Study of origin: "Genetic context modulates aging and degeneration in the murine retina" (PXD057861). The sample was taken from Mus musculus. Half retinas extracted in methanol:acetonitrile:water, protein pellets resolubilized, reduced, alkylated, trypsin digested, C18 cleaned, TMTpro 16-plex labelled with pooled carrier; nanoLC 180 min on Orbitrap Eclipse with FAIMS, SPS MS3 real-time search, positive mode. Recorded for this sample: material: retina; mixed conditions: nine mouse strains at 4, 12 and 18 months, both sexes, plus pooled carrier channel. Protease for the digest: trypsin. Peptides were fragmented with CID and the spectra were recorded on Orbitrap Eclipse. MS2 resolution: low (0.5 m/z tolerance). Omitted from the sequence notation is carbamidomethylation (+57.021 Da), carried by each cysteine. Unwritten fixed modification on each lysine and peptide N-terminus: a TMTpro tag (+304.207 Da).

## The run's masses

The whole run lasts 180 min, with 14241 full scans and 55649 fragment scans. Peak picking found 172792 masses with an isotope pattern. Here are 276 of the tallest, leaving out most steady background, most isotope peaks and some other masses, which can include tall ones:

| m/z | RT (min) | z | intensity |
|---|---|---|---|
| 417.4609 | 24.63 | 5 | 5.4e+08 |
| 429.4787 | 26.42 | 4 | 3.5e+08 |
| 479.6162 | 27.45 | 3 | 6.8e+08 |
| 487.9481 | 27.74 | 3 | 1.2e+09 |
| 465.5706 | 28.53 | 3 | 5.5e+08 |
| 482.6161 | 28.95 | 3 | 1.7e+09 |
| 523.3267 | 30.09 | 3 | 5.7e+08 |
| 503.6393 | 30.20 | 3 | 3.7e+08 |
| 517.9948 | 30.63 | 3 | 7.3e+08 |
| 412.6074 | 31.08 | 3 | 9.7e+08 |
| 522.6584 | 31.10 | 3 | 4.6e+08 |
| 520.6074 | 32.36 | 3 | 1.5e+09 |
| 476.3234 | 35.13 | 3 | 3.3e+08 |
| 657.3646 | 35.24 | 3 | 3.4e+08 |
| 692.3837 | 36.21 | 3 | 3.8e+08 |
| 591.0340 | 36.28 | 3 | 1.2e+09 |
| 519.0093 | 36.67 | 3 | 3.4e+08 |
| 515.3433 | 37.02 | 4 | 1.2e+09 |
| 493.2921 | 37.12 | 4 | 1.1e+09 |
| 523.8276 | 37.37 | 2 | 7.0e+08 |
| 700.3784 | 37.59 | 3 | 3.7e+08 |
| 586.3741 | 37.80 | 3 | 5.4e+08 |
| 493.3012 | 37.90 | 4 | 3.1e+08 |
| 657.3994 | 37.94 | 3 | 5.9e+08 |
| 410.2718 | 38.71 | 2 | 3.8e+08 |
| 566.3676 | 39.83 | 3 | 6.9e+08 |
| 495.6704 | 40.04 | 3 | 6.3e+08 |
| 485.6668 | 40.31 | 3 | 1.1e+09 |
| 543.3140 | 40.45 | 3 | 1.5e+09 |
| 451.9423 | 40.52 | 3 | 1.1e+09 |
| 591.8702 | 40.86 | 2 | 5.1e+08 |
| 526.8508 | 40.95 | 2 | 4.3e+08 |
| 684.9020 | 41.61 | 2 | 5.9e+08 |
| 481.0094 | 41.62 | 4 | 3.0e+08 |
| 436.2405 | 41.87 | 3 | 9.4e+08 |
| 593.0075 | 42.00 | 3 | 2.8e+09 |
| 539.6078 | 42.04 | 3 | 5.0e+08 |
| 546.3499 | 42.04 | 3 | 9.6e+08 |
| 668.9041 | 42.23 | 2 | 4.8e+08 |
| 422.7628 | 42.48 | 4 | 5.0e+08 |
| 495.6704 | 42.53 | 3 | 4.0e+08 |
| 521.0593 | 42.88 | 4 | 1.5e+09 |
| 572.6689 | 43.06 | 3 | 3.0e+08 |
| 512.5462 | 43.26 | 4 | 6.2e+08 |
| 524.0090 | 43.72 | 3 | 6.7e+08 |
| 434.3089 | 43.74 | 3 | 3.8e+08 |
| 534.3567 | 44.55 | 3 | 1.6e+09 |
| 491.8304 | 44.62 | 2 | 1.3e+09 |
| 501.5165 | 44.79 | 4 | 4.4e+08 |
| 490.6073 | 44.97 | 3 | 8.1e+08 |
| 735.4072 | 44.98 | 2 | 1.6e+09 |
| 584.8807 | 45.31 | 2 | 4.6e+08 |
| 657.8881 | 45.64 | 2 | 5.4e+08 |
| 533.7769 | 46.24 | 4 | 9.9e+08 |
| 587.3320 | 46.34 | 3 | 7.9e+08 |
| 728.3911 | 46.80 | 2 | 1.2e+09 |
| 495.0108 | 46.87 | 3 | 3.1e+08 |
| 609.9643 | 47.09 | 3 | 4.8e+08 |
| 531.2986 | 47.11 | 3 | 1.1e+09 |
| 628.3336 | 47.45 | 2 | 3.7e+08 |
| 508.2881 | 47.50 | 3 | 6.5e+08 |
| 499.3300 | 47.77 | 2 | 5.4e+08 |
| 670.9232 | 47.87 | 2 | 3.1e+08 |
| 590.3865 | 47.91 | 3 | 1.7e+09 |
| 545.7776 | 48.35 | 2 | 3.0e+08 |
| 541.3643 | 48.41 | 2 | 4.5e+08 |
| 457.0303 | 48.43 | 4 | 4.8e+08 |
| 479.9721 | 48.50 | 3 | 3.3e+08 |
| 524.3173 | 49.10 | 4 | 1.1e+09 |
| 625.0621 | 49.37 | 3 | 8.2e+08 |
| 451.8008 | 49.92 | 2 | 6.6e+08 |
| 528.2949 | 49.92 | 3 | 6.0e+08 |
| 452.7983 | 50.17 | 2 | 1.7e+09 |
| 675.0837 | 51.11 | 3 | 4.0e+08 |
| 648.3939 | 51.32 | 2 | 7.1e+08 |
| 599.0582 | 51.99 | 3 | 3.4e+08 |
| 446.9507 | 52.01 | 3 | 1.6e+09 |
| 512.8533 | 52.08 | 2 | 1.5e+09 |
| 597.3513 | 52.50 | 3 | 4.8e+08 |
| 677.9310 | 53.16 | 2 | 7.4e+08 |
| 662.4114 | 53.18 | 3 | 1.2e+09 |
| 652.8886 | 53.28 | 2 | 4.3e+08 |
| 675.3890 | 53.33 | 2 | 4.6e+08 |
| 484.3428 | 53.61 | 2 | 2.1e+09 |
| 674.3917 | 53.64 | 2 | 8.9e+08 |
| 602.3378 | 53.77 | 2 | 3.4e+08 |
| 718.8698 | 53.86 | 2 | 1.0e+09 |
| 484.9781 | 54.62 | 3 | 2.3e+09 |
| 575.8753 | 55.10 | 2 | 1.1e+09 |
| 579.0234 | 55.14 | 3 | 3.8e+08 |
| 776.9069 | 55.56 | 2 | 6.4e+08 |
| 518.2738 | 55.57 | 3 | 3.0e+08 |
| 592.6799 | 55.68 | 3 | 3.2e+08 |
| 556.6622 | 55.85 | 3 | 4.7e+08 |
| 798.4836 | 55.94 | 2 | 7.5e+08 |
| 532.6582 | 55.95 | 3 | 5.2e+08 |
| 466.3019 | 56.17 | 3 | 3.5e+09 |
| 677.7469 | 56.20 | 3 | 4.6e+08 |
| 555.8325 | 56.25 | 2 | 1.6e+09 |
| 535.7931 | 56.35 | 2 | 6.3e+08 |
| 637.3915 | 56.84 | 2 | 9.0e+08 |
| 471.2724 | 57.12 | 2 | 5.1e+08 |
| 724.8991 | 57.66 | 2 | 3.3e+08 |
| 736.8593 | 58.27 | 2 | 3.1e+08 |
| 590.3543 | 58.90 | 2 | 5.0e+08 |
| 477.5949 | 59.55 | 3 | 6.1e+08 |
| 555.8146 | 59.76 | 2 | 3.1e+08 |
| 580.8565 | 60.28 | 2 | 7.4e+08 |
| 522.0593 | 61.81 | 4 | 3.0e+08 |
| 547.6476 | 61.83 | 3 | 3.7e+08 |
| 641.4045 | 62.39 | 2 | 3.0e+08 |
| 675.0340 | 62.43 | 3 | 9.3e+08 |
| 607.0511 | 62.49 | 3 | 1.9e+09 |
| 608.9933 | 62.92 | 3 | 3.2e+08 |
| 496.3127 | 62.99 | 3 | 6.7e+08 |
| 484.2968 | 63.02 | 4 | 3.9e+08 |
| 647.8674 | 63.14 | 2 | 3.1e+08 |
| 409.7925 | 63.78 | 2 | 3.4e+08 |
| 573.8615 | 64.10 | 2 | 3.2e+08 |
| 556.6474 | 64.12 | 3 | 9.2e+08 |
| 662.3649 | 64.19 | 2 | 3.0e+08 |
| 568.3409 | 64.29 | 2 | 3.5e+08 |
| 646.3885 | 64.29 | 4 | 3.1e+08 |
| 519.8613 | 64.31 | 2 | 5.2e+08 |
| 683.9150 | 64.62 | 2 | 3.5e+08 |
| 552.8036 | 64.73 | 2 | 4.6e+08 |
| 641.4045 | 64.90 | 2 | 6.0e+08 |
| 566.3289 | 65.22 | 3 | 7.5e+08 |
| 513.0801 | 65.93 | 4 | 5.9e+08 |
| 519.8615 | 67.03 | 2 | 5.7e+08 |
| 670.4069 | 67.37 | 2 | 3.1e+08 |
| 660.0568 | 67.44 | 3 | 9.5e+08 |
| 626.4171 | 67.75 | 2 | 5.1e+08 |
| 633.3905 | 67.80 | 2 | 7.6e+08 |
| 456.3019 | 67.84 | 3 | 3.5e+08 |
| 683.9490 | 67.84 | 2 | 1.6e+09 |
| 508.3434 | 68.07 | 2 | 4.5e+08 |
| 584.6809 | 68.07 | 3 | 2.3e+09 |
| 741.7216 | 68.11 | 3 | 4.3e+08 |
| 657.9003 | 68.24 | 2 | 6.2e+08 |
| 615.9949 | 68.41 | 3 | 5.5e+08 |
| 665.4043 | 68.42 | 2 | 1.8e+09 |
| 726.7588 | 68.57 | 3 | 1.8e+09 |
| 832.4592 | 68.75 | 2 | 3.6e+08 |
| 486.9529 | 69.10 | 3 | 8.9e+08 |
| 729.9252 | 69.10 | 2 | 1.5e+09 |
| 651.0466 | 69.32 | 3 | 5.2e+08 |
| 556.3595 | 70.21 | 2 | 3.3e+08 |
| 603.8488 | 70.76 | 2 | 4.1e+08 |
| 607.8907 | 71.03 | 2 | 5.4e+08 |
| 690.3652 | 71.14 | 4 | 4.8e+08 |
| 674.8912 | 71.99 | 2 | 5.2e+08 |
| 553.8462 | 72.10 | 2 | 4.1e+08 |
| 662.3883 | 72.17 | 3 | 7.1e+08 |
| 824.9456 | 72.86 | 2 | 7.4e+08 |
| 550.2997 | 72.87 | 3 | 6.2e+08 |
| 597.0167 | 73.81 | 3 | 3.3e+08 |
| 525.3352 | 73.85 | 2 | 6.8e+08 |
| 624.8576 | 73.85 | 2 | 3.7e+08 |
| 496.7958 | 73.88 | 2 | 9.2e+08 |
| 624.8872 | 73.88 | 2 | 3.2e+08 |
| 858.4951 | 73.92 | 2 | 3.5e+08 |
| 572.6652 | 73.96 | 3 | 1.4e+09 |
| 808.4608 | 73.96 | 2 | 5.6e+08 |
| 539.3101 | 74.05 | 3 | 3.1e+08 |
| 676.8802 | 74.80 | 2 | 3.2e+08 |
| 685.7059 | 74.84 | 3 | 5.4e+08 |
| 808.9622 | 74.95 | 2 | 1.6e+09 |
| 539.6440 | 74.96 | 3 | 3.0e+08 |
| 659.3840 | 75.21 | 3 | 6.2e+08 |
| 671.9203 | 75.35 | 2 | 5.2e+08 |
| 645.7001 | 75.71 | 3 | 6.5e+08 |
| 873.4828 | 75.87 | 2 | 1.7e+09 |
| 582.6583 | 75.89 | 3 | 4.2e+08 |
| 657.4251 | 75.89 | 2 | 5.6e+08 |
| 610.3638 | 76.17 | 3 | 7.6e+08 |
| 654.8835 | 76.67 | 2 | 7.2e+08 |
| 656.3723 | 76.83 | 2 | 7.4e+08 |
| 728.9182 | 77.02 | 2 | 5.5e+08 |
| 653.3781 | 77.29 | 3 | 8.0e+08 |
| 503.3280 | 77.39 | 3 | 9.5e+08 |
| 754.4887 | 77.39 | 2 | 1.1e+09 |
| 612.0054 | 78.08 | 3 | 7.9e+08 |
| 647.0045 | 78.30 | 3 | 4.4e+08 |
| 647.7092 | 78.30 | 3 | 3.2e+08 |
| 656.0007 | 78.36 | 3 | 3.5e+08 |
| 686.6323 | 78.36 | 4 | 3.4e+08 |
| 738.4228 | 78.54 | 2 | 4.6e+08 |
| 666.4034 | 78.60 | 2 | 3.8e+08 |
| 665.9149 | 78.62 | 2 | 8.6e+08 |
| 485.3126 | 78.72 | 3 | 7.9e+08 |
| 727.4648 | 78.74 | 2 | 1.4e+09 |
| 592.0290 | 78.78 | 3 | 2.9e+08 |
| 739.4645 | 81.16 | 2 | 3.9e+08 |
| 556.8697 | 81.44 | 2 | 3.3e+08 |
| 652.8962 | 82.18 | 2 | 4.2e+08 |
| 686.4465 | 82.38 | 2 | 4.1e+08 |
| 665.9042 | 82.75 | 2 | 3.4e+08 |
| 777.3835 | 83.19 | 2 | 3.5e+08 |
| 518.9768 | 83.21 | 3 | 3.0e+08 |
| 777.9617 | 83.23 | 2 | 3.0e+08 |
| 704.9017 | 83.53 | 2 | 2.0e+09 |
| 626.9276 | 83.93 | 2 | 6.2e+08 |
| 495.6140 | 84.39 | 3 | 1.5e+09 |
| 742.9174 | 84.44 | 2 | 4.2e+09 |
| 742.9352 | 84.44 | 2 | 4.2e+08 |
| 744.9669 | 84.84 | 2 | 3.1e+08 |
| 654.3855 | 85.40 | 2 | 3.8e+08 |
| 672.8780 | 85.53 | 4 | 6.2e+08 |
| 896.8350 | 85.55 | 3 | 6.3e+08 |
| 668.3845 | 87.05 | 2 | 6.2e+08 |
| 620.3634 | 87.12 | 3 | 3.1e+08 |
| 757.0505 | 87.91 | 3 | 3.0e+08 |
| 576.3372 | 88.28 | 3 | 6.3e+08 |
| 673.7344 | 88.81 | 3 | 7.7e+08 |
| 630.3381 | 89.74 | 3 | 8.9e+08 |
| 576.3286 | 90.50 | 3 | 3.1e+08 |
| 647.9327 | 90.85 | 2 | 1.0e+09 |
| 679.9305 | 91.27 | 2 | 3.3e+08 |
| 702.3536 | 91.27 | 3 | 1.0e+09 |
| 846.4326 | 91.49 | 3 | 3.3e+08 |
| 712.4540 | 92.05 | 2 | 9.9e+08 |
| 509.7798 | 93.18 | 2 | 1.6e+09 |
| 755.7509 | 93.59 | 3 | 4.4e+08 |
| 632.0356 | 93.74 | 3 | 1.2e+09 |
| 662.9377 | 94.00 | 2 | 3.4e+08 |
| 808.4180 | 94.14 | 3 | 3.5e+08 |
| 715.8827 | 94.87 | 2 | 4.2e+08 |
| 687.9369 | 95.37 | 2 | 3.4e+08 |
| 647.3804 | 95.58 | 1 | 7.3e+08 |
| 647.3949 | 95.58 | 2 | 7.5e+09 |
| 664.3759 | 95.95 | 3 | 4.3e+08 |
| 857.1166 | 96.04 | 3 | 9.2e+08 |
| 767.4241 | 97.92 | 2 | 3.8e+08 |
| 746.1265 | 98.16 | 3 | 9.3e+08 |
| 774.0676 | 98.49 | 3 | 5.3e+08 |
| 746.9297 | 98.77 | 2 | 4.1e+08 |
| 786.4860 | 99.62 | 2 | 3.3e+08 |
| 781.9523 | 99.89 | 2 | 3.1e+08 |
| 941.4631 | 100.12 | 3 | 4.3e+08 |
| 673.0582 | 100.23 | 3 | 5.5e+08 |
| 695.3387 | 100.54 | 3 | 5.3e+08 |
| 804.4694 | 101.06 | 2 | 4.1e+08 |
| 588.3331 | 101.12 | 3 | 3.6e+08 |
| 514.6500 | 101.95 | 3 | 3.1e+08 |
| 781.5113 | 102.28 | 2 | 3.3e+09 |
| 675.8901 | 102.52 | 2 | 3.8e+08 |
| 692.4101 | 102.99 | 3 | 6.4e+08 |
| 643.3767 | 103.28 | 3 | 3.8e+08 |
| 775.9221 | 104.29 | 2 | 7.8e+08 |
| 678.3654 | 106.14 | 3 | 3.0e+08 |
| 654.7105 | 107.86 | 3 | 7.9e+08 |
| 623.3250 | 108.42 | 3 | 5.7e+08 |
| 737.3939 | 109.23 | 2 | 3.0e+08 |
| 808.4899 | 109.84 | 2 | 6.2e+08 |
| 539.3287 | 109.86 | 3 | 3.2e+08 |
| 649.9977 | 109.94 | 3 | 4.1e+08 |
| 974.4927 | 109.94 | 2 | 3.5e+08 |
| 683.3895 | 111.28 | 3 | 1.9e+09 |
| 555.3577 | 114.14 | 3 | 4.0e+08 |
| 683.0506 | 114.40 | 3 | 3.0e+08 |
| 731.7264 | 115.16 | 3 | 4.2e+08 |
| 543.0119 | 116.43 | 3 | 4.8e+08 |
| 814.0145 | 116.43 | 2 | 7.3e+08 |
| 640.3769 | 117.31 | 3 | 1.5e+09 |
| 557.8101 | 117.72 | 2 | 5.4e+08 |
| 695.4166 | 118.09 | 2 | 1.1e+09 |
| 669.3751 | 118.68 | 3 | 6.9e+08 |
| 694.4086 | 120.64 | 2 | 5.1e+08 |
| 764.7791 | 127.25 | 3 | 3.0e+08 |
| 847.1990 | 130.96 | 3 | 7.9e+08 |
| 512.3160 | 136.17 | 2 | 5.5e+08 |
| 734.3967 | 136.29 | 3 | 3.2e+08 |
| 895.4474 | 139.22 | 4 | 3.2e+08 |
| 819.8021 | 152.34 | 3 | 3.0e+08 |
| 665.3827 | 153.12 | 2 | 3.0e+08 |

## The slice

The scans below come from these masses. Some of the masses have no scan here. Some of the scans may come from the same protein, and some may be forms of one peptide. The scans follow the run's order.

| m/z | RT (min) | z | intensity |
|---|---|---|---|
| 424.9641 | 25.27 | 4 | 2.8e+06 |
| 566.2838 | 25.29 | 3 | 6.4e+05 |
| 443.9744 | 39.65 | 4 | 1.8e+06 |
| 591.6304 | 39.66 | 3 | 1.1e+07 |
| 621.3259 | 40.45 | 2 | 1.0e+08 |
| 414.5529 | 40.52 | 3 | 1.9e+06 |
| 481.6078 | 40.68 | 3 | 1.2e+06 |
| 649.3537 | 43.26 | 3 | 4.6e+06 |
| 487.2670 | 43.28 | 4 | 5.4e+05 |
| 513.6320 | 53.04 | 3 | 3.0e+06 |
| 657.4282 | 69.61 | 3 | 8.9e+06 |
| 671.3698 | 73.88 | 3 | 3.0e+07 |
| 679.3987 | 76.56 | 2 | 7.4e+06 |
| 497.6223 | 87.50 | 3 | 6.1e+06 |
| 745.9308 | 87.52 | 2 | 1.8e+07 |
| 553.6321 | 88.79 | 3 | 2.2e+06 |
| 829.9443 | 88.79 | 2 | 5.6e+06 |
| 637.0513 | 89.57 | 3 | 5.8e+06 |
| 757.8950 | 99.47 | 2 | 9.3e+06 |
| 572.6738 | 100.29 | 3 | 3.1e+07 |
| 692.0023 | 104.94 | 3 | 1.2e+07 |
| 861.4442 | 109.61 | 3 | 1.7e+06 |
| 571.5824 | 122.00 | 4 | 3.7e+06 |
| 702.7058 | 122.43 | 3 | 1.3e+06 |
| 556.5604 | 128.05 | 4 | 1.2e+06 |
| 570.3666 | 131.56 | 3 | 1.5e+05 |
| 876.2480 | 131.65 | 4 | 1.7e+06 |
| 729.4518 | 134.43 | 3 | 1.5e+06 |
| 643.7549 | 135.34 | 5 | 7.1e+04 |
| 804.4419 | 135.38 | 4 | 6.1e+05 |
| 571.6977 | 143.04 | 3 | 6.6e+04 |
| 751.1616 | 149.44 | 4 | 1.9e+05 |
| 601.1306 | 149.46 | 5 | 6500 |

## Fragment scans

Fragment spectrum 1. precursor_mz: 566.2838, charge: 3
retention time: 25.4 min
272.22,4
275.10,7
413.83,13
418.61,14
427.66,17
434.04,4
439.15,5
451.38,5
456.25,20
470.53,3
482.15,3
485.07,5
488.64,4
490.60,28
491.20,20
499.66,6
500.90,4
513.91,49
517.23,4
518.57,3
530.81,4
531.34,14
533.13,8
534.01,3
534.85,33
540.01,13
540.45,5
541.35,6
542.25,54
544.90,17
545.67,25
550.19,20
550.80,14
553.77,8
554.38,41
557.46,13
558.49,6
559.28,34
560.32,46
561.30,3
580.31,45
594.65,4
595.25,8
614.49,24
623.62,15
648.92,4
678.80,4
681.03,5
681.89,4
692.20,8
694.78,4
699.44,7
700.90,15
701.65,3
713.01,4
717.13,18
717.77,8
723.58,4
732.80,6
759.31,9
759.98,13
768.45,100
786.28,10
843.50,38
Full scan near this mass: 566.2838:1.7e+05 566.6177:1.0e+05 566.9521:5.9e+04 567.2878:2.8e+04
Annotation: 451.38 y1, 614.49 y2, 786.28 y4, 843.50 y5, 490.60 y6 2+, 559.28 y7 2+, 580.31 b2, 427.66 b4 2+, 456.25 b5 2+, 542.25 b7 2+, 623.62 b8 2+, 699.44 b3-H2O, 560.32 precursor-H2O 3+
Top hit: CDHHGGDYK
Est. probability: 0.99
Source protein: Beta-crystallin A1 (Cryba1, P02525)

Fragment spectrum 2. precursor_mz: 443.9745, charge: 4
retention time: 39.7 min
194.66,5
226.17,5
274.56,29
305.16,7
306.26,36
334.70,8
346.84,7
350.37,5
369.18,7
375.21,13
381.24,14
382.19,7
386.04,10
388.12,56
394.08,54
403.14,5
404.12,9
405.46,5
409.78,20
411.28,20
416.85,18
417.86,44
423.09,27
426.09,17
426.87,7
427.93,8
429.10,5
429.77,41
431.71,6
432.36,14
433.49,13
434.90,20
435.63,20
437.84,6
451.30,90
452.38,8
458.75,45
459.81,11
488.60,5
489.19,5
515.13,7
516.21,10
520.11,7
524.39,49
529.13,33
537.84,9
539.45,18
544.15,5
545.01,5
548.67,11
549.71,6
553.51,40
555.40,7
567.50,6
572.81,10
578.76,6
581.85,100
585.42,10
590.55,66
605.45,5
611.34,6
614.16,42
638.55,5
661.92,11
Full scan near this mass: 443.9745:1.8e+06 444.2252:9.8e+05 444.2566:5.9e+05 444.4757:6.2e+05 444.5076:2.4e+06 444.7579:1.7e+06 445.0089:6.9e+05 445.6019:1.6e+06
Annotation: 451.30 y1, 611.34 y2, 306.26 y2 2+, 334.70 y3 2+, 553.51 b6 2+, 581.85 b7 2+, 661.92 b8 2+, 572.81 b7-H2O 2+, 452.38 y1 13C
Top hit: HEEFEEGCK
Est. probability: 0.90
Source protein: Glyoxalase domain-containing protein 4 (Glod4, Q9CPV4)

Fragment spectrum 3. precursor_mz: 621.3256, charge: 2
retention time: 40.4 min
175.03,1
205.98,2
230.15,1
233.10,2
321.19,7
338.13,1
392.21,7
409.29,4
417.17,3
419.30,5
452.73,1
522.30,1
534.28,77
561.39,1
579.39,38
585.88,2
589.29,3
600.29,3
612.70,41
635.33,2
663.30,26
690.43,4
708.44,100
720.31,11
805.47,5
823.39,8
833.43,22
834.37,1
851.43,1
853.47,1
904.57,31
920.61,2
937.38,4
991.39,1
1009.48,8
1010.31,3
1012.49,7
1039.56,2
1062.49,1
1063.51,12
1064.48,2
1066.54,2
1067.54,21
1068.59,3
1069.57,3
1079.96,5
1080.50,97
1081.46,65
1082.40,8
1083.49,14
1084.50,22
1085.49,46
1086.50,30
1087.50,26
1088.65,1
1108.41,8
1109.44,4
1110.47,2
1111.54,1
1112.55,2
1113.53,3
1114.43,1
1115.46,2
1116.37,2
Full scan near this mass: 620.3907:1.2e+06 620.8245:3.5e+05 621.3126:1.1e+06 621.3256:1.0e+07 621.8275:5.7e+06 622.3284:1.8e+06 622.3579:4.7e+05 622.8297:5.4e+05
Annotation: 409.29 y3, 579.39 y5, 708.44 y6, 823.39 y7, 419.30 b1, 534.28 b2, 663.30 b3, 720.31 b4, 833.43 b5, 904.57 b6, 1067.54 b7, 321.19 y2-NH3, 392.21 y3-NH3, 690.43 y6-H2O, 1039.56 a7, 612.70 precursor-H2O 2+, 834.37 b5 13C, 1068.59 b7 13C
Top hit: NDEGIAYR
Est. probability: 0.99
Source protein: Peroxiredoxin-2 (Prdx2, Q61171)

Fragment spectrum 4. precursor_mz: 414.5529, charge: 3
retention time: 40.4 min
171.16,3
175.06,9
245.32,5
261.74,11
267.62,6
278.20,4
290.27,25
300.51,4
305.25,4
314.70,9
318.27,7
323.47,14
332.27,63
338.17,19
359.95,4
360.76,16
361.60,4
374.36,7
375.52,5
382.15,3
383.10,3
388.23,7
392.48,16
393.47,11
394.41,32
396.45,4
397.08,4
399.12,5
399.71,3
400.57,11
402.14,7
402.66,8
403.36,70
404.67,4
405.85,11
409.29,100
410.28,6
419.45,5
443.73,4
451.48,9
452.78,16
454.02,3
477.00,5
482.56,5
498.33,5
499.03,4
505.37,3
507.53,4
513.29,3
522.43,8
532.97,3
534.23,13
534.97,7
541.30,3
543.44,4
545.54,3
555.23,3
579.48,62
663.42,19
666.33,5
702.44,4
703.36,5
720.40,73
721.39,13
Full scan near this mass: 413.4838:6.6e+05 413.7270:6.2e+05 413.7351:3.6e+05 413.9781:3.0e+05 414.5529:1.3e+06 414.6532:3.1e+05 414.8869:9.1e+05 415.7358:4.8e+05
The same neutral mass as scan 3, at another charge and at about the same time. Recurring here: that scan's b1, b3, b4, y3 and y5.
Annotation: 175.06 y1, 338.17 y2, 409.29 y3, 522.43 y4, 261.74 y4 2+, 579.48 y5, 290.27 y5 2+, 419.45 b1, 663.42 b3, 332.27 b3 2+, 720.40 b4, 360.76 b4 2+, 452.78 b6 2+, 403.36 y7-H2O 2+, 534.23 b2 or b7 2+, 410.28 y3 13C, 721.39 b4 13C
Top hit: NDEGIAYR
Est. probability: 0.99
Source protein: Peroxiredoxin-2 (Prdx2, Q61171)

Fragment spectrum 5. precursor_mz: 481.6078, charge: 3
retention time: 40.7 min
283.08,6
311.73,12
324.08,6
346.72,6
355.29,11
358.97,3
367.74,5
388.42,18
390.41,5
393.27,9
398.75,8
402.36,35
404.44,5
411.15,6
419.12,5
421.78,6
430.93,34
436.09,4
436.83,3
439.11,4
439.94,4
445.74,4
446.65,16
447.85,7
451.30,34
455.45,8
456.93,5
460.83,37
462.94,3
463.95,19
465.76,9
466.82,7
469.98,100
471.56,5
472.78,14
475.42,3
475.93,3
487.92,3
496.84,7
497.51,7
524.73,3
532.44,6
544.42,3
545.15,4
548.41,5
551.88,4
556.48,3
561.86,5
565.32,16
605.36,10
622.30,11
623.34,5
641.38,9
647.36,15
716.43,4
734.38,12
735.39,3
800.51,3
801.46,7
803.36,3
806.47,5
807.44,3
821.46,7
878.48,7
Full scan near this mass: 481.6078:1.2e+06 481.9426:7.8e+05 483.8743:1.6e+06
Annotation: 451.30 y1, 565.32 y2, 622.30 y3, 311.73 y3 2+, 355.29 y4 2+, 398.75 y5 2+, 647.36 b3, 734.38 b4, 821.46 b5, 878.48 b6, 605.36 y3-NH3, 402.36 b5-H2O 2+, 430.93 b6-H2O 2+, 623.34 y3 13C, 735.39 b4 13C
Top hit: NLDSSGNK
Est. probability: 0.99
Source protein: Scaffold attachment factor B1 (Safb, D3YXK2)

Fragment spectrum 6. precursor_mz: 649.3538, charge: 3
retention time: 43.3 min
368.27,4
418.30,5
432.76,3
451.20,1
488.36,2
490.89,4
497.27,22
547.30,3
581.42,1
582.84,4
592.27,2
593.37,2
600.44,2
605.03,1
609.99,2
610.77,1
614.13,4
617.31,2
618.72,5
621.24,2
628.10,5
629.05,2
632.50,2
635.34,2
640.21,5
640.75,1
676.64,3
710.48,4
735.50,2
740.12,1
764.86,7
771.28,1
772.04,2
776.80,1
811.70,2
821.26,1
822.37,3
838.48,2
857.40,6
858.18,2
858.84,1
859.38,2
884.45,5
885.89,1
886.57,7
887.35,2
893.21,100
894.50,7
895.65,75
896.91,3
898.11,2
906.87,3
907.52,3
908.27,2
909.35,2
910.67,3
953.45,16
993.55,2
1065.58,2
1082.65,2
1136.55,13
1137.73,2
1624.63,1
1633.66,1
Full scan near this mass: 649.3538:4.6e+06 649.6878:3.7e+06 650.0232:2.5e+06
Annotation: 368.27 y3 2+, 432.76 y4 2+, 993.55 y5, 497.27 y5 2+, 618.72 y7 2+, 764.86 y9 2+, 418.30 b1, 710.48 b3, 838.48 b4, 953.45 b5, 1082.65 b6, 822.37 b8 2+, 886.57 b9 2+, 488.36 y5-H2O 2+, 609.99 y7-H2O 2+
Top hit: IYEQDEEKQR
Est. probability: 0.99
Source protein: Glyoxalase domain-containing protein 4 (Glod4, Q9CPV4)

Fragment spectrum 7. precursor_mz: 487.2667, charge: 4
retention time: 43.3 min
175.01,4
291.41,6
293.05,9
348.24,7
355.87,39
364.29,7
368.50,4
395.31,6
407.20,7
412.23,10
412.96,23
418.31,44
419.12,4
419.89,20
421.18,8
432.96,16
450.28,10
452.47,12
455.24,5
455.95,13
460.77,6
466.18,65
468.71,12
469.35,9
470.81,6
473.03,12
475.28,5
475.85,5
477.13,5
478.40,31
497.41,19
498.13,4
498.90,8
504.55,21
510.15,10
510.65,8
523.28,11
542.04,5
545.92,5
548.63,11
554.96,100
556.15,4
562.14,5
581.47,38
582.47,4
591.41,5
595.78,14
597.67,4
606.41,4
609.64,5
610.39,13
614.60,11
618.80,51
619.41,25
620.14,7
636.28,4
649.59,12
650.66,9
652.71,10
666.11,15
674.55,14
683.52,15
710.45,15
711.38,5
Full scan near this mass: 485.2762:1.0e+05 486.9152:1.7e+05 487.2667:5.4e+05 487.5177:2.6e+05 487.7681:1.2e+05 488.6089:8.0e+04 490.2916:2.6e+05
Same neutral mass as scan 6, in a different charge state and at about the same time. The peaks in common include that scan's b1, b3, y4 2+, y5 2+ and y7 2+.
Annotation: 432.96 y4 2+, 497.41 y5 2+, 554.96 y6 2+, 618.80 y7 2+, 683.52 y8 2+, 418.31 b1, 581.47 b2, 710.45 b3, 355.87 b3 2+, 606.41 b7 2+, 419.12 b1 13C, 582.47 b2 13C, 711.38 b3 13C
Top hit: IYEQDEEKQR
Est. probability: 0.99
Source protein: Glyoxalase domain-containing protein 4 (Glod4, Q9CPV4)

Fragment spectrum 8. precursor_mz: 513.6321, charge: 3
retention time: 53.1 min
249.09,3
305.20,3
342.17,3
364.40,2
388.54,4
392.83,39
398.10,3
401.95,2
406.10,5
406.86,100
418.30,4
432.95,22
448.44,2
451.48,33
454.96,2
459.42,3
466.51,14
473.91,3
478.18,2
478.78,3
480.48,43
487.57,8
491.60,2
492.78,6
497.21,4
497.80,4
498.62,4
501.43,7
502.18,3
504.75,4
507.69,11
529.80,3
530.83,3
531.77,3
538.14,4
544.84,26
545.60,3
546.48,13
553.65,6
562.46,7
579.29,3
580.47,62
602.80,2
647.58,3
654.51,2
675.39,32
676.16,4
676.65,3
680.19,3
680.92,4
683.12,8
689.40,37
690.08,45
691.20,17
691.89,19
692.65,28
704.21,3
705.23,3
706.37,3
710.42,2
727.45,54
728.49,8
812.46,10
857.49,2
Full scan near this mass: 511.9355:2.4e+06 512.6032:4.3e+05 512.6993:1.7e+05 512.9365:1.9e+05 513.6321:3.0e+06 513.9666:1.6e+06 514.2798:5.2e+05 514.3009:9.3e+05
Annotation: 451.48 y1, 580.47 y2, 727.45 y3, 432.95 y4 2+, 418.30 b1, 546.48 b2, 675.39 b3, 812.46 b4, 406.86 b4 2+, 480.48 b5 2+, 544.84 b6 2+, 507.69 precursor-H2O 3+, 728.49 y3 13C
Top hit: LQEHFEK
Est. probability: 0.99
Source protein: Protein PTHB1 (Bbs9, Q811G0)

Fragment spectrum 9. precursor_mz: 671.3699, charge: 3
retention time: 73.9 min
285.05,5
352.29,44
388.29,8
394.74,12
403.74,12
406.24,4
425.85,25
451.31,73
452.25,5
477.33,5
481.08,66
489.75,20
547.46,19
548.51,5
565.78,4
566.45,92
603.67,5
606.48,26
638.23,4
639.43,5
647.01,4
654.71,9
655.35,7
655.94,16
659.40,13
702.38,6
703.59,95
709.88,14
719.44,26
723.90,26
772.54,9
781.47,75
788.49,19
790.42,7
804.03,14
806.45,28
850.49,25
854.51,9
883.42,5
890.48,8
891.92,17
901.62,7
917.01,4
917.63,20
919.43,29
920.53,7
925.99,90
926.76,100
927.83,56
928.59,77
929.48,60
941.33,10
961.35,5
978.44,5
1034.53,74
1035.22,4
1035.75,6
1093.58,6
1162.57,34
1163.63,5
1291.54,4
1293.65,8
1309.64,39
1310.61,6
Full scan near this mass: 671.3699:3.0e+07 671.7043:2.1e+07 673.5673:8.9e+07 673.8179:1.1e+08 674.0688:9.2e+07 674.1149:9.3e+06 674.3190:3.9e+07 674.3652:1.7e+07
Annotation: 451.31 y1, 566.45 y2, 703.59 y3, 352.29 y3 2+, 850.49 y4, 425.85 y4 2+, 978.44 y5, 489.75 y5 2+, 1093.58 y6, 547.46 y6 2+, 603.67 y7 2+, 1293.65 y8, 804.03 y11 2+, 406.24 b1, 477.33 b2, 606.48 b3, 719.44 b4, 806.45 b5, 403.74 b5 2+, 919.43 b6, 1034.53 b7, 1162.57 b8, 1309.64 b9, 655.35 b9 2+, 723.90 b10 2+, 781.47 b11 2+, 788.49 b5-H2O, 901.62 b6-H2O, 772.54 b11-H2O 2+, 452.25 y1 13C, 920.53 b6 13C, 1163.63 b8 13C, 1310.61 b9 13C
Top hit: TAELSLDQFHDK
Est. probability: 0.99
Source protein: Calnexin (Canx, P35564)

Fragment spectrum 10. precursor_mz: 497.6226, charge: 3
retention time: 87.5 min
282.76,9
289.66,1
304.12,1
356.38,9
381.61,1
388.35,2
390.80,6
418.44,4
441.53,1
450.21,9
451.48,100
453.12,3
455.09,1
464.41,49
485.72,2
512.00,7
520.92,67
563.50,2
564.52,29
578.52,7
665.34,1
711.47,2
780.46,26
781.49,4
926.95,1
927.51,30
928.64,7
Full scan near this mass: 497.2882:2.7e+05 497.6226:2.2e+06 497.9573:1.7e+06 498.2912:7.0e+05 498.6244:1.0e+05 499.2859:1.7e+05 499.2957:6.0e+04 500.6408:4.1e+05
Annotation: 451.48 y1, 564.52 y2, 282.76 y2 2+, 356.38 y3 2+, 418.44 b1, 578.52 b2, 780.46 b4, 390.80 b4 2+, 927.51 b5, 464.41 b5 2+, 520.92 b6 2+, 512.00 b6-H2O 2+, 781.49 b4 13C, 928.64 b5 13C
Top hit: LCSDFLK
Est. probability: 0.99
Source protein: Uncharacterized protein KIAA0513 (Kiaa0513, Q8R0A7)

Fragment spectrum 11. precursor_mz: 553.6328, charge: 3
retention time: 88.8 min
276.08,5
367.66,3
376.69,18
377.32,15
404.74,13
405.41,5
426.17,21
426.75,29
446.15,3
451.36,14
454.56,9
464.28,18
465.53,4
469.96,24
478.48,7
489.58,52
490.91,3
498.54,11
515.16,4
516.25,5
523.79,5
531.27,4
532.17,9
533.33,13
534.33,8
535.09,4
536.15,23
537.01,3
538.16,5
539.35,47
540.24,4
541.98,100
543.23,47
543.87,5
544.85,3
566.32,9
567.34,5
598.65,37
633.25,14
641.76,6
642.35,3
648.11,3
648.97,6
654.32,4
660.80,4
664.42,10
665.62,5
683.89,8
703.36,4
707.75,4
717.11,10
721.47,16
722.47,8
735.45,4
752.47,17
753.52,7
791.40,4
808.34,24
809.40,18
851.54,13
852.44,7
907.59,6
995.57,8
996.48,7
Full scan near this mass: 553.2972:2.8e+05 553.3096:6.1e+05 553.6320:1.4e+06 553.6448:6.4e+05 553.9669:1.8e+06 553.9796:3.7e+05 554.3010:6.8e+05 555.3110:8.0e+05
Annotation: 377.32 y3, 464.28 y4, 664.42 y6, 721.47 y7, 808.34 y8, 404.74 y8 2+, 907.59 y9, 454.56 y9 2+, 566.32 b2, 752.47 b3, 851.54 b4, 469.96 b5 2+, 995.57 b6, 498.54 b6 2+, 598.65 b8 2+, 533.33 y5-H2O, 791.40 y8-NH3, 735.45 b3-NH3, 489.58 b6-H2O 2+, 567.34 b2 13C, 722.47 y7 13C, 753.52 b3 13C, 852.44 b4 13C
Top hit: NFWVSGLSSTTR
Est. probability: 0.99
Source protein: Scaffold attachment factor B1 (Safb, D3YXK2)

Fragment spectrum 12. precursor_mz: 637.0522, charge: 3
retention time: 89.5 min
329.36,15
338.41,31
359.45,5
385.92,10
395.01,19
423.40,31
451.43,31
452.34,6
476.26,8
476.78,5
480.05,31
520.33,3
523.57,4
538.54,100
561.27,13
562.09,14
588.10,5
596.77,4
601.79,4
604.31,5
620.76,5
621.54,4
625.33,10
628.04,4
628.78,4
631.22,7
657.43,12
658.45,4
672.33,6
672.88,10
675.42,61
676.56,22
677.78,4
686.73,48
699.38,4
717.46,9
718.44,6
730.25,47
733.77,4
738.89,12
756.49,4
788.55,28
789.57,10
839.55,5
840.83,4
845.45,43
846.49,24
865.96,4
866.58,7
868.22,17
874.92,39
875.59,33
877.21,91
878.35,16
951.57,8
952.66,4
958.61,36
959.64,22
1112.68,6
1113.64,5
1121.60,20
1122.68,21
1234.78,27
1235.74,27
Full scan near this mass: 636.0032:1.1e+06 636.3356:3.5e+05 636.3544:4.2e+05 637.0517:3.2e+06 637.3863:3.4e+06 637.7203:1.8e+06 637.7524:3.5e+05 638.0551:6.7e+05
Annotation: 451.43 y1, 538.54 y2, 675.42 y3, 338.41 y3 2+, 951.57 y5, 476.26 y5 2+, 738.89 y11 2+, 604.31 b3, 717.46 b4, 845.45 b6, 423.40 b6 2+, 958.61 b7, 480.05 b7 2+, 1234.78 b9, 686.73 b10 2+, 730.25 b11 2+, 520.33 y2-H2O, 657.43 y3-H2O, 672.88 y10-H2O 2+, 699.38 b4-H2O, 395.01 y4 2+ or b5 2+, 561.27 y7 2+ or b8 2+, 788.55 y4 or b5, 1121.60 y7 or b8, 631.22 precursor-H2O 3+, 452.34 y1 13C, 676.56 y3 13C, 846.49 b6 13C, 952.66 y5 13C, 959.64 b7 13C
Top hit: ELGIAGLYLHSK
Est. probability: 0.99
Source protein: Microtubule-associated protein (Map4, E9PZ43)

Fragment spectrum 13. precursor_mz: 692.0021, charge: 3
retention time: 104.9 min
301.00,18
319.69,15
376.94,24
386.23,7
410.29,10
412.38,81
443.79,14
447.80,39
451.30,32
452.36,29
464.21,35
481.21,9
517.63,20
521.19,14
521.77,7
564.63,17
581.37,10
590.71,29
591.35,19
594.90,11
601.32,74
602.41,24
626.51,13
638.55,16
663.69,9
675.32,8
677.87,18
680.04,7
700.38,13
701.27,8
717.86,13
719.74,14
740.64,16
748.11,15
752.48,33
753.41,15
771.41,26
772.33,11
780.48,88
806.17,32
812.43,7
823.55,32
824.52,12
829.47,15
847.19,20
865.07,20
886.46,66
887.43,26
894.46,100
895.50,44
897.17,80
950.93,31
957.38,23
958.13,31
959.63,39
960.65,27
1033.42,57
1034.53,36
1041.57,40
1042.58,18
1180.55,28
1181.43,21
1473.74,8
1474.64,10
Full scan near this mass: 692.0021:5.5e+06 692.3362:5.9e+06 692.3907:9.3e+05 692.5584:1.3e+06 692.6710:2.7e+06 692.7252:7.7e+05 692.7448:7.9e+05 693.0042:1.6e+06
Annotation: 464.21 y3, 601.32 y4, 700.38 y5, 771.41 y6, 386.23 y6 2+, 886.46 y7, 443.79 y7 2+, 1033.42 y8, 517.63 y8 2+, 1180.55 y9, 590.71 y9 2+, 626.51 y10 2+, 638.55 b2, 319.69 b2 2+, 752.48 b3, 376.94 b3 2+, 823.55 b4, 894.46 b5, 447.80 b5 2+, 1041.57 b6, 594.90 b7 2+, 1473.74 b10, 806.17 b11 2+, 950.93 b13 2+, 602.41 y4 13C, 701.27 y5 13C, 772.33 y6 13C, 824.52 b4 13C, 887.43 y7 13C, 895.50 b5 13C, 1034.53 y8 13C, 1042.58 b6 13C, 1181.43 y9 13C
Top hit: FWNAAFFDAVHCER
Est. probability: 0.99
Source protein: Uncharacterized protein KIAA0513 (Kiaa0513, Q8R0A7)

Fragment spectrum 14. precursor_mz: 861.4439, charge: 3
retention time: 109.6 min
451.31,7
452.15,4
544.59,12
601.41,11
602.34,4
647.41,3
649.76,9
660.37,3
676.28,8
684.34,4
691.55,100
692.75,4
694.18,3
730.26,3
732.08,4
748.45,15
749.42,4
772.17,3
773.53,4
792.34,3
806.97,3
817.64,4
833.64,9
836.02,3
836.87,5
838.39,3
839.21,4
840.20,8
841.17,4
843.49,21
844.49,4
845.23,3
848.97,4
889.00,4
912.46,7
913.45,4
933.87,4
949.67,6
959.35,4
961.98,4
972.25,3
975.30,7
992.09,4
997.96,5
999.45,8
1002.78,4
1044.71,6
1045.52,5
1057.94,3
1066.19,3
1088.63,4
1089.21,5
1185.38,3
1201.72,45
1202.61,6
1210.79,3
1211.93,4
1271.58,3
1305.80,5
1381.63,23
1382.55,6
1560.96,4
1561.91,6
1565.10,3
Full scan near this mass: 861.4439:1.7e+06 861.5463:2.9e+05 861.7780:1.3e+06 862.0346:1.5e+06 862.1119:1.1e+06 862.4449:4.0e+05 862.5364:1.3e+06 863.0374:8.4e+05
Annotation: 684.34 y6, 912.46 y8, 999.45 y9, 1381.63 y13, 691.55 y13 2+, 676.28 b3, 773.53 b4, 1088.63 b7, 544.59 b7 2+, 1201.72 b8, 601.41 b8 2+, 649.76 b9 2+, 836.02 b13 2+, 843.49 b5-NH3, 844.49 b5-NH3 13C, 913.45 y8 13C, 1202.61 b8 13C, 1382.55 y13 13C
Top hit: EELPSDLLPPTSSPMPSPMPR
Est. probability: 0.90
Source protein: Microtubule-associated protein (Map4, E9PZ43)

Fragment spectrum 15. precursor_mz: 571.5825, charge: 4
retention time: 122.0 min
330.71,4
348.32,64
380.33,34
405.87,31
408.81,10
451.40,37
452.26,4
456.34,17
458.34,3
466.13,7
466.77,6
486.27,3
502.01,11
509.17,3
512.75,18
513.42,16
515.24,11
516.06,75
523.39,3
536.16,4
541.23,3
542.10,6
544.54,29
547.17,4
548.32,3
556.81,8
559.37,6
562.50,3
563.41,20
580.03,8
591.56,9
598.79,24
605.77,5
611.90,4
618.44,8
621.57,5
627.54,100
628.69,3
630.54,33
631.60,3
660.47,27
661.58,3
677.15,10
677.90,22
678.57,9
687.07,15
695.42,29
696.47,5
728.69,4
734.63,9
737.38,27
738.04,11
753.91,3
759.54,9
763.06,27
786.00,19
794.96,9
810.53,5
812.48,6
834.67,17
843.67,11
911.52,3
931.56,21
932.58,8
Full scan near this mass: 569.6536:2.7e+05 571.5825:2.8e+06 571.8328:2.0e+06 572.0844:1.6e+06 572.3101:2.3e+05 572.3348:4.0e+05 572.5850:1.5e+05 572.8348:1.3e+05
Annotation: 451.40 y1, 695.42 y3, 348.32 y3 2+, 810.53 y4, 405.87 y4 2+, 911.52 y5, 456.34 y5 2+, 563.41 y7 2+, 598.79 y8 2+, 627.54 y9 2+, 677.15 y10 2+, 734.63 y11 2+, 763.06 y12 2+, 812.48 y13 2+, 660.47 b3, 759.54 b4, 380.33 b4 2+, 931.56 b6, 516.06 b7 2+, 544.54 b8 2+, 630.54 b10 2+, 687.07 b11 2+, 737.38 b12 2+, 794.96 b13 2+, 843.67 b14 2+, 677.90 b11-H2O 2+, 786.00 b13-H2O 2+, 834.67 b14-H2O 2+, 452.26 y1 13C, 661.58 b3 13C, 696.47 y3 13C, 932.58 b6 13C
Top hit: EILVGDVGATITDPFK
Est. probability: 0.99
Source protein: Destrin (Dstn, Q9R0P5)

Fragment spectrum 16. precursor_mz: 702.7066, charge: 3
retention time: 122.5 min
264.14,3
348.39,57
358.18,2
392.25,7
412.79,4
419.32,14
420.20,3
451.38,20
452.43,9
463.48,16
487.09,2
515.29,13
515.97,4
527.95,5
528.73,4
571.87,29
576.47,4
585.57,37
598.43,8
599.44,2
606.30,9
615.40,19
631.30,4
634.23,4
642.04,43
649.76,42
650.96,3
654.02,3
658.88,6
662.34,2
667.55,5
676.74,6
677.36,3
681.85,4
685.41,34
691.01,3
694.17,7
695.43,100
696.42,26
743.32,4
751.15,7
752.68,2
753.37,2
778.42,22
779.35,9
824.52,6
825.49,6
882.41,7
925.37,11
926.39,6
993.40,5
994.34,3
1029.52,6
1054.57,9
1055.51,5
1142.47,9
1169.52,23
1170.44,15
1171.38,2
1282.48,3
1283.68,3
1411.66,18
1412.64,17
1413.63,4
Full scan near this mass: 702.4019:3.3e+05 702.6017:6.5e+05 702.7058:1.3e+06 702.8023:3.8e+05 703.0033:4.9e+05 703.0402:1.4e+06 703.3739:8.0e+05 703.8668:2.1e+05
Annotation: 451.38 y1, 598.43 y2, 695.43 y3, 348.39 y3 2+, 824.52 y4, 412.79 y4 2+, 419.32 b1, 631.30 b3, 778.42 b4, 925.37 b5, 463.48 b5 2+, 1054.57 b6, 527.95 b6 2+, 1169.52 b7, 585.57 b7 2+, 642.04 b8 2+, 1411.66 b9, 677.36 y3-H2O, 576.47 b7-H2O 2+, 420.20 b1 13C, 599.44 y2 13C, 696.42 y3 13C, 779.35 b4 13C, 926.39 b5 13C, 1055.51 b6 13C, 1170.44 b7 13C, 1412.64 b9 13C
Top hit: NPDFFEDLEPFK
Est. probability: 0.99
Source protein: Calnexin (Canx, P35564)

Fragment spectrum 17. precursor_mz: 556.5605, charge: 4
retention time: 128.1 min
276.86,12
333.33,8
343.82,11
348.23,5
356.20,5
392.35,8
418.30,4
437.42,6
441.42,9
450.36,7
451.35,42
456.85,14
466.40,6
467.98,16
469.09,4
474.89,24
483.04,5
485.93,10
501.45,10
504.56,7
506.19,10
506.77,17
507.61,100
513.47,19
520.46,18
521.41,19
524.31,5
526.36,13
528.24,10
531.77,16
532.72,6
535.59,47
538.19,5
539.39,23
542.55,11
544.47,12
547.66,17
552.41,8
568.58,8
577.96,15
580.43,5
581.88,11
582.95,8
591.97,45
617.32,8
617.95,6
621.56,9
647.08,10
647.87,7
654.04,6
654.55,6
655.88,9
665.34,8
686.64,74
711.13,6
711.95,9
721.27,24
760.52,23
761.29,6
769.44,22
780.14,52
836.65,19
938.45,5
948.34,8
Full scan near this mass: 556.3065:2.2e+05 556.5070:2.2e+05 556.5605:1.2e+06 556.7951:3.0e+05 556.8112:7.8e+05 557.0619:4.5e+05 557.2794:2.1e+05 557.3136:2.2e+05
Annotation: 451.35 y1, 552.41 y2, 276.86 y2 2+, 333.33 y3 2+, 535.59 y7 2+, 591.97 y8 2+, 769.44 y11 2+, 392.35 b1, 539.39 b2, 686.64 b3, 577.96 b7 2+, 621.56 b8 2+, 780.14 b11 2+, 836.65 b12 2+, 521.41 b2-H2O or b6 2+, 665.34 y3 or b9 2+, 721.27 y10 2+ or b10-H2O 2+
Top hit: SFFPEEISSMVLTK
Est. probability: 0.80
Lower-ranked matches: AFYPEEISSMVLTK (0.20)
Source protein: Heat shock 70 kDa protein 1A (Hspa1a, Q61696) (or a close relative), if the peptide is right

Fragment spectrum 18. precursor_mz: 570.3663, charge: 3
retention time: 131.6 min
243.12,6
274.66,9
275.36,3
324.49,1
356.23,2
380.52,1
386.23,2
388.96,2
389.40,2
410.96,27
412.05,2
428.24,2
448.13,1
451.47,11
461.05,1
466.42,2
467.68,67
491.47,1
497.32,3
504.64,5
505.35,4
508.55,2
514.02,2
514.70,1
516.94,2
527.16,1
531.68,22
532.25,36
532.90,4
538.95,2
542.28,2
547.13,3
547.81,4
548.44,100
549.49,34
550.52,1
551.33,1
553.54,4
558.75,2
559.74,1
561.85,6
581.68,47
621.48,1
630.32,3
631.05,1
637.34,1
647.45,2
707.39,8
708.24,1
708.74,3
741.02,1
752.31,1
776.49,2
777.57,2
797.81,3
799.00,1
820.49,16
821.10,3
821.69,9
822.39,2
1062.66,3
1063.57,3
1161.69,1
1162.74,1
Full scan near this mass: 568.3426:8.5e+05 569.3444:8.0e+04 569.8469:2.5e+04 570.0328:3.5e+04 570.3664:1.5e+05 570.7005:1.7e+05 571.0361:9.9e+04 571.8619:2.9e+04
Annotation: 451.47 y1, 548.44 y2, 274.66 y2 2+, 776.49 y4, 707.39 b4, 820.49 b5, 410.96 b5 2+, 467.68 b6 2+, 1062.66 b7, 532.25 b7 2+, 581.68 b8 2+, 549.49 y2 13C, 708.24 b4 13C, 1063.57 b7 13C
Top hit: ALFALLEVPK
Est. probability: 0.99
Source protein: FRY like transcription coactivator (Fryl, F8VQ05)

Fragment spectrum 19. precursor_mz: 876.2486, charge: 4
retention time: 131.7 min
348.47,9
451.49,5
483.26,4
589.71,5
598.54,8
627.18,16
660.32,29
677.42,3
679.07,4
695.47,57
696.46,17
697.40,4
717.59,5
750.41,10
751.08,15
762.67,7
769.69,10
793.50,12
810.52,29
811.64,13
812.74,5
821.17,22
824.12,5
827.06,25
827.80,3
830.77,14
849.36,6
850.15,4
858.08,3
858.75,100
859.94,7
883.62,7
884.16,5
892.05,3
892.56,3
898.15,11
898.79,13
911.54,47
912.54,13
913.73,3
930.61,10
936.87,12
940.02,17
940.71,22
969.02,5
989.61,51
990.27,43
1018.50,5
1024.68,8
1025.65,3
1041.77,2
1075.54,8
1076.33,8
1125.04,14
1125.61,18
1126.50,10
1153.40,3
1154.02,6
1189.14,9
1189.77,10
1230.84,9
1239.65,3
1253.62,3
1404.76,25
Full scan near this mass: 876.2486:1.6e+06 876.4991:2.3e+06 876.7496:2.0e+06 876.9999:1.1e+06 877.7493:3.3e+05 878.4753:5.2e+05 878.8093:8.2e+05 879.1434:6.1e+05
Relative to scan 15, this peptide measures about 1218.66 Da heavier. Shared peaks include that scan's y1, y3, y3 2+, y4 and y5. Shifted by that mass, divided by the ion's charge: that scan's b4 2+ to 989.61 (b12 2+ here), b7 2+ to 1125.04 (b15 2+ here), b10 2+ to 1239.65 (b18 2+ here).
Annotation: 451.49 y1, 598.54 y2, 695.47 y3, 348.47 y3 2+, 810.52 y4, 911.54 y5, 1024.68 y6, 1125.61 y7, 1253.62 y9, 990.27 y16 2+, 827.06 b9 2+, 883.62 b10 2+, 940.02 b11 2+, 989.61 b12 2+, 1075.54 b14 2+, 1125.04 b15 2+, 1189.14 b17 2+, 1239.65 b18 2+, 793.50 y4-NH3, 1230.84 b18-H2O 2+, 696.46 y3 13C, 811.64 y4 13C, 912.54 y5 13C, 1025.65 y6 13C, 1126.50 y7 13C
Top hit: CIVVEEGKEILVGDVGATITDPFK
Est. probability: 0.99
Source protein: Destrin (Dstn, Q9R0P5)

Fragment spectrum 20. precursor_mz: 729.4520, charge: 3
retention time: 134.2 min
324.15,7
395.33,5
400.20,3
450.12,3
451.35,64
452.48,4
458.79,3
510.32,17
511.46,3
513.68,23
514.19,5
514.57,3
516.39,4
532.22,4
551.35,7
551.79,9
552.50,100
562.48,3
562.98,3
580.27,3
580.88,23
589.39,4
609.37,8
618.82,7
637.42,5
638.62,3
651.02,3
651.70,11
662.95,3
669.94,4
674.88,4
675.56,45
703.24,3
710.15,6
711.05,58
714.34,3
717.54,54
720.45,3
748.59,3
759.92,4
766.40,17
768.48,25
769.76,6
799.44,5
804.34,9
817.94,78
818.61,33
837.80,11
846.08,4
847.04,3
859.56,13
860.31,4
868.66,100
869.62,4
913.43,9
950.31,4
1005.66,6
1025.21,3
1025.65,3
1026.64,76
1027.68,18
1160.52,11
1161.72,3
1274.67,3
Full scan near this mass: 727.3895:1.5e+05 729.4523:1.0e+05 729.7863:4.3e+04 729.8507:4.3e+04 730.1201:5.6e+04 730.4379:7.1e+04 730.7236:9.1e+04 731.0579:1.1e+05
Annotation: 451.35 y1, 552.50 y2, 651.70 y3, 766.40 y4, 837.80 y5, 1160.52 y8, 580.88 y8 2+, 637.42 y9 2+, 589.39 b4, 1026.64 b8, 513.68 b8 2+, 562.48 b9 2+, 675.56 b11 2+, 711.05 b12 2+, 768.48 b13 2+, 817.94 b14 2+, 868.66 b15 2+, 859.56 b15-H2O 2+, 913.43 b7 or y15 2+, 452.48 y1 13C, 1027.68 b8 13C
Top hit: GGLGPLNIPLLADVTK
Est. probability: 0.99
Source protein: Peroxiredoxin-2 (Prdx2, Q61171)

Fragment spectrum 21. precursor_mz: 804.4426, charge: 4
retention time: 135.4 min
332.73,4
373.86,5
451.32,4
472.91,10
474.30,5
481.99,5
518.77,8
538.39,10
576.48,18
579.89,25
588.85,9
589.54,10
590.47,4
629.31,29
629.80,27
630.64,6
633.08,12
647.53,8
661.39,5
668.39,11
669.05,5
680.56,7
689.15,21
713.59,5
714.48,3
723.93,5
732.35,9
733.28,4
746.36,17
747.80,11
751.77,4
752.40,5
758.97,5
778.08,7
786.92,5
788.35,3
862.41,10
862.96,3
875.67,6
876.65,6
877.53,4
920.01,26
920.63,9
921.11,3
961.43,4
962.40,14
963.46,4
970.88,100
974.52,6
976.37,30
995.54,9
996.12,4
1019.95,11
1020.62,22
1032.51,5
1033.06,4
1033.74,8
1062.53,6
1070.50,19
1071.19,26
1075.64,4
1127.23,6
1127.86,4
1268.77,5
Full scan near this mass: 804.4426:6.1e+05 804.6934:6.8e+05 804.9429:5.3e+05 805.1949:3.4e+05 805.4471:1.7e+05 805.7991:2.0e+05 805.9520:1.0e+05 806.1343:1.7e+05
Annotation: 332.73 y3 2+, 518.77 y6 2+, 576.48 y7 2+, 633.08 y8 2+, 668.39 y9 2+, 732.35 y10 2+, 862.41 y12 2+, 920.01 y13 2+, 970.88 y14 2+, 1019.95 y15 2+, 1070.50 y16 2+, 1127.23 y17 2+, 962.40 b7, 1075.64 b8, 538.39 b8 2+, 588.85 b9 2+, 689.15 b11 2+, 876.65 b14 2+, 976.37 b16 2+, 629.31 b4-H2O, 746.36 b5 or b12 2+, 963.46 b7 13C
Top hit: TALGVSELTVTDLFQAIDQEDKGR
Est. probability: 0.99
Source protein: Lysophosphatidylcholine acyltransferase 1 (Lpcat1, Q3TFD2)

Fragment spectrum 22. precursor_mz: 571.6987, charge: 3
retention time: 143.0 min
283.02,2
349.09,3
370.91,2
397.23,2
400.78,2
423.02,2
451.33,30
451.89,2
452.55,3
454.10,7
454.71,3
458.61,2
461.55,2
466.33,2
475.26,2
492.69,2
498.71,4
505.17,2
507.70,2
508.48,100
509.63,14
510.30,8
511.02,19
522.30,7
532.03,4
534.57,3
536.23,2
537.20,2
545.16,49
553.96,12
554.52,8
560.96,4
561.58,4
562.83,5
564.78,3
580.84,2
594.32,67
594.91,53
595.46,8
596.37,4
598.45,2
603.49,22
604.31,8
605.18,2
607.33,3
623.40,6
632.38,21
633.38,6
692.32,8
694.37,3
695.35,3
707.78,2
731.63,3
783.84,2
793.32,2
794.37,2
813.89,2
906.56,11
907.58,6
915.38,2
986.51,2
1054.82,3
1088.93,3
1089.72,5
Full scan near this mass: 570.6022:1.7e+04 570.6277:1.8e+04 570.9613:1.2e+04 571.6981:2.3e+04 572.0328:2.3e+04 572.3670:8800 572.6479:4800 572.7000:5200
Annotation: 451.33 y1, 508.48 y2, 607.33 y3, 694.37 y4, 906.56 b5, 553.96 b7 2+, 603.49 b8 2+, 632.38 b9 2+, 545.16 b7-H2O 2+, 594.32 b8-H2O 2+, 509.63 y2 13C, 907.58 b5 13C
Top hit: IIFDLLSVGK
Est. probability: 0.99
Source protein: FRY like transcription coactivator (Fryl, F8VQ05)

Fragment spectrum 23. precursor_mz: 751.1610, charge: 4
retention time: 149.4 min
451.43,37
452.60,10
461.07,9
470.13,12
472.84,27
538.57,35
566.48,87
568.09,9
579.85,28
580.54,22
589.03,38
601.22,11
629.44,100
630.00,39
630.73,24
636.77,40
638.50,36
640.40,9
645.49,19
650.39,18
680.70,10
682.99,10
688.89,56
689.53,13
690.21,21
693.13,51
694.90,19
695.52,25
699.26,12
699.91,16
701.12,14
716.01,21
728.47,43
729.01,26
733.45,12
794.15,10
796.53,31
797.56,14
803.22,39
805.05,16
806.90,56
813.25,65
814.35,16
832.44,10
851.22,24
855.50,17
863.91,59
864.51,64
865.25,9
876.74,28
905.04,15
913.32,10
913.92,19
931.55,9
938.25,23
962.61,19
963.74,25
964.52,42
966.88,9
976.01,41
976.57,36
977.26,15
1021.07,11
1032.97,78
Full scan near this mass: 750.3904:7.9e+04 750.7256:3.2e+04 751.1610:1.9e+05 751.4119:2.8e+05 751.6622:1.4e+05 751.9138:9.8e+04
Relative to scan 21, this peptide measures about 213.13 Da lighter. Shared peaks include scan 21's b7, b11 2+, b14 2+ and b16 2+. Moved by the same mass, divided by the ion's charge: scan 21's y13 2+ to 813.25 (y11 2+ here), y14 2+ to 863.91 (y12 2+ here).
Annotation: 451.43 y1, 566.48 y2, 695.52 y3, 813.25 y11 2+, 863.91 y12 2+, 962.61 b7, 688.89 b11 2+, 803.22 b13 2+, 876.74 b14 2+, 976.01 b16 2+, 1032.97 b17 2+, 452.60 y1 13C
Top hit: TALGVSELTVTDLFQAIDQEDK
Est. probability: 0.90
Source protein: Lysophosphatidylcholine acyltransferase 1 (Lpcat1, Q3TFD2)

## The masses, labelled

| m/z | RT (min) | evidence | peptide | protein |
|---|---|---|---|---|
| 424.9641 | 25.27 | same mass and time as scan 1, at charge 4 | CDHHGGDYK | Cryba1 |
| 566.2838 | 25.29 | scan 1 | CDHHGGDYK | Cryba1 |
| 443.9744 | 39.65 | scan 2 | HEEFEEGCK | Glod4 |
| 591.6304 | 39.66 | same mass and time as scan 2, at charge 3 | HEEFEEGCK | Glod4 |
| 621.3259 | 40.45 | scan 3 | NDEGIAYR | Prdx2 |
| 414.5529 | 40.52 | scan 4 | NDEGIAYR | Prdx2 |
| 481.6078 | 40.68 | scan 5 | NLDSSGNK | Safb |
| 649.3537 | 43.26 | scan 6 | IYEQDEEKQR | Glod4 |
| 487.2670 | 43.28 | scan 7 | IYEQDEEKQR | Glod4 |
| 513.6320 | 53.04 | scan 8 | LQEHFEK | Bbs9 |
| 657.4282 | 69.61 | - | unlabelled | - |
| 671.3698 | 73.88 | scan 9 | TAELSLDQFHDK | Canx |
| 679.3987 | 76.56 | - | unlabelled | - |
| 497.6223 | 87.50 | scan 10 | LCSDFLK | Kiaa0513 |
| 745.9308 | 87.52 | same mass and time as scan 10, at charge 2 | LCSDFLK | Kiaa0513 |
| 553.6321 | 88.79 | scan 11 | NFWVSGLSSTTR | Safb |
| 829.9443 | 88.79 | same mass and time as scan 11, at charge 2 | NFWVSGLSSTTR | Safb |
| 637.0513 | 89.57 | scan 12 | ELGIAGLYLHSK | Map4 |
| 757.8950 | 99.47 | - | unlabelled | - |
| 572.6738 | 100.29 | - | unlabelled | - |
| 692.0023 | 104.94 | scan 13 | FWNAAFFDAVHCER | Kiaa0513 |
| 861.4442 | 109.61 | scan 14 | EELPSDLLPPTSSPMPSPMPR | Map4 |
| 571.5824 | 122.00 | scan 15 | EILVGDVGATITDPFK | Dstn |
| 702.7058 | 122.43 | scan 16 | NPDFFEDLEPFK | Canx |
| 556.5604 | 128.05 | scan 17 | SFFPEEISSMVLTK (uncertain) | Hspa1a (or a close relative), if the peptide is right |
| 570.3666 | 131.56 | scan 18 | ALFALLEVPK | Fryl |
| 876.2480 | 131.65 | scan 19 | CIVVEEGKEILVGDVGATITDPFK | Dstn |
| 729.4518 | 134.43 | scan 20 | GGLGPLNIPLLADVTK | Prdx2 |
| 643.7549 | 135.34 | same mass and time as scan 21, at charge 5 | TALGVSELTVTDLFQAIDQEDKGR | Lpcat1 |
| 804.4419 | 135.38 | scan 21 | TALGVSELTVTDLFQAIDQEDKGR | Lpcat1 |
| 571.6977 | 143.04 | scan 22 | IIFDLLSVGK | Fryl |
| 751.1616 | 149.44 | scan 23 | TALGVSELTVTDLFQAIDQEDK | Lpcat1 |
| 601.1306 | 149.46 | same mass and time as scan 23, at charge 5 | TALGVSELTVTDLFQAIDQEDK | Lpcat1 |

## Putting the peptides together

- Scans 2, 6 and 7: 2 peptides of Glyoxalase domain-containing protein 4 (Glod4, Q9CPV4). These scans cover residues 34-42 and 163-172 of its 298 residues.
- Scans 3, 4 and 20: 2 peptides of Peroxiredoxin-2 (Prdx2, Q61171). These scans cover residues 94-109 and 120-127 of its 198 residues.
- Scans 5 and 11: 2 peptides of Scaffold attachment factor B1 (Safb, D3YXK2). These scans cover residues 47-54 and 429-440 of its 937 residues.
- Scans 9 and 16: 2 peptides of Calnexin (Canx, P35564). These scans cover residues 172-183 and 405-416 of its 591 residues.
- Scans 10 and 13: 2 peptides of Uncharacterized protein KIAA0513 (Kiaa0513, Q8R0A7). These scans cover residues 302-315 and 375-381 of its 407 residues.
- Scans 12 and 14: 2 peptides of Microtubule-associated protein (Map4, E9PZ43). These scans cover residues 322-342 and 409-420 of its 933 residues.
- Scans 15 and 19: 2 peptides of Destrin (Dstn, Q9R0P5). These scans cover residues 46-69 of its 165 residues.
- Scans 18 and 22: 2 peptides of FRY like transcription coactivator (Fryl, F8VQ05). These scans cover residues 426-435 and 715-724 of its 3007 residues.
- Scans 21 and 23: 2 peptides of Lysophosphatidylcholine acyltransferase 1 (Lpcat1, Q3TFD2). These scans cover residues 447-470 of its 534 residues.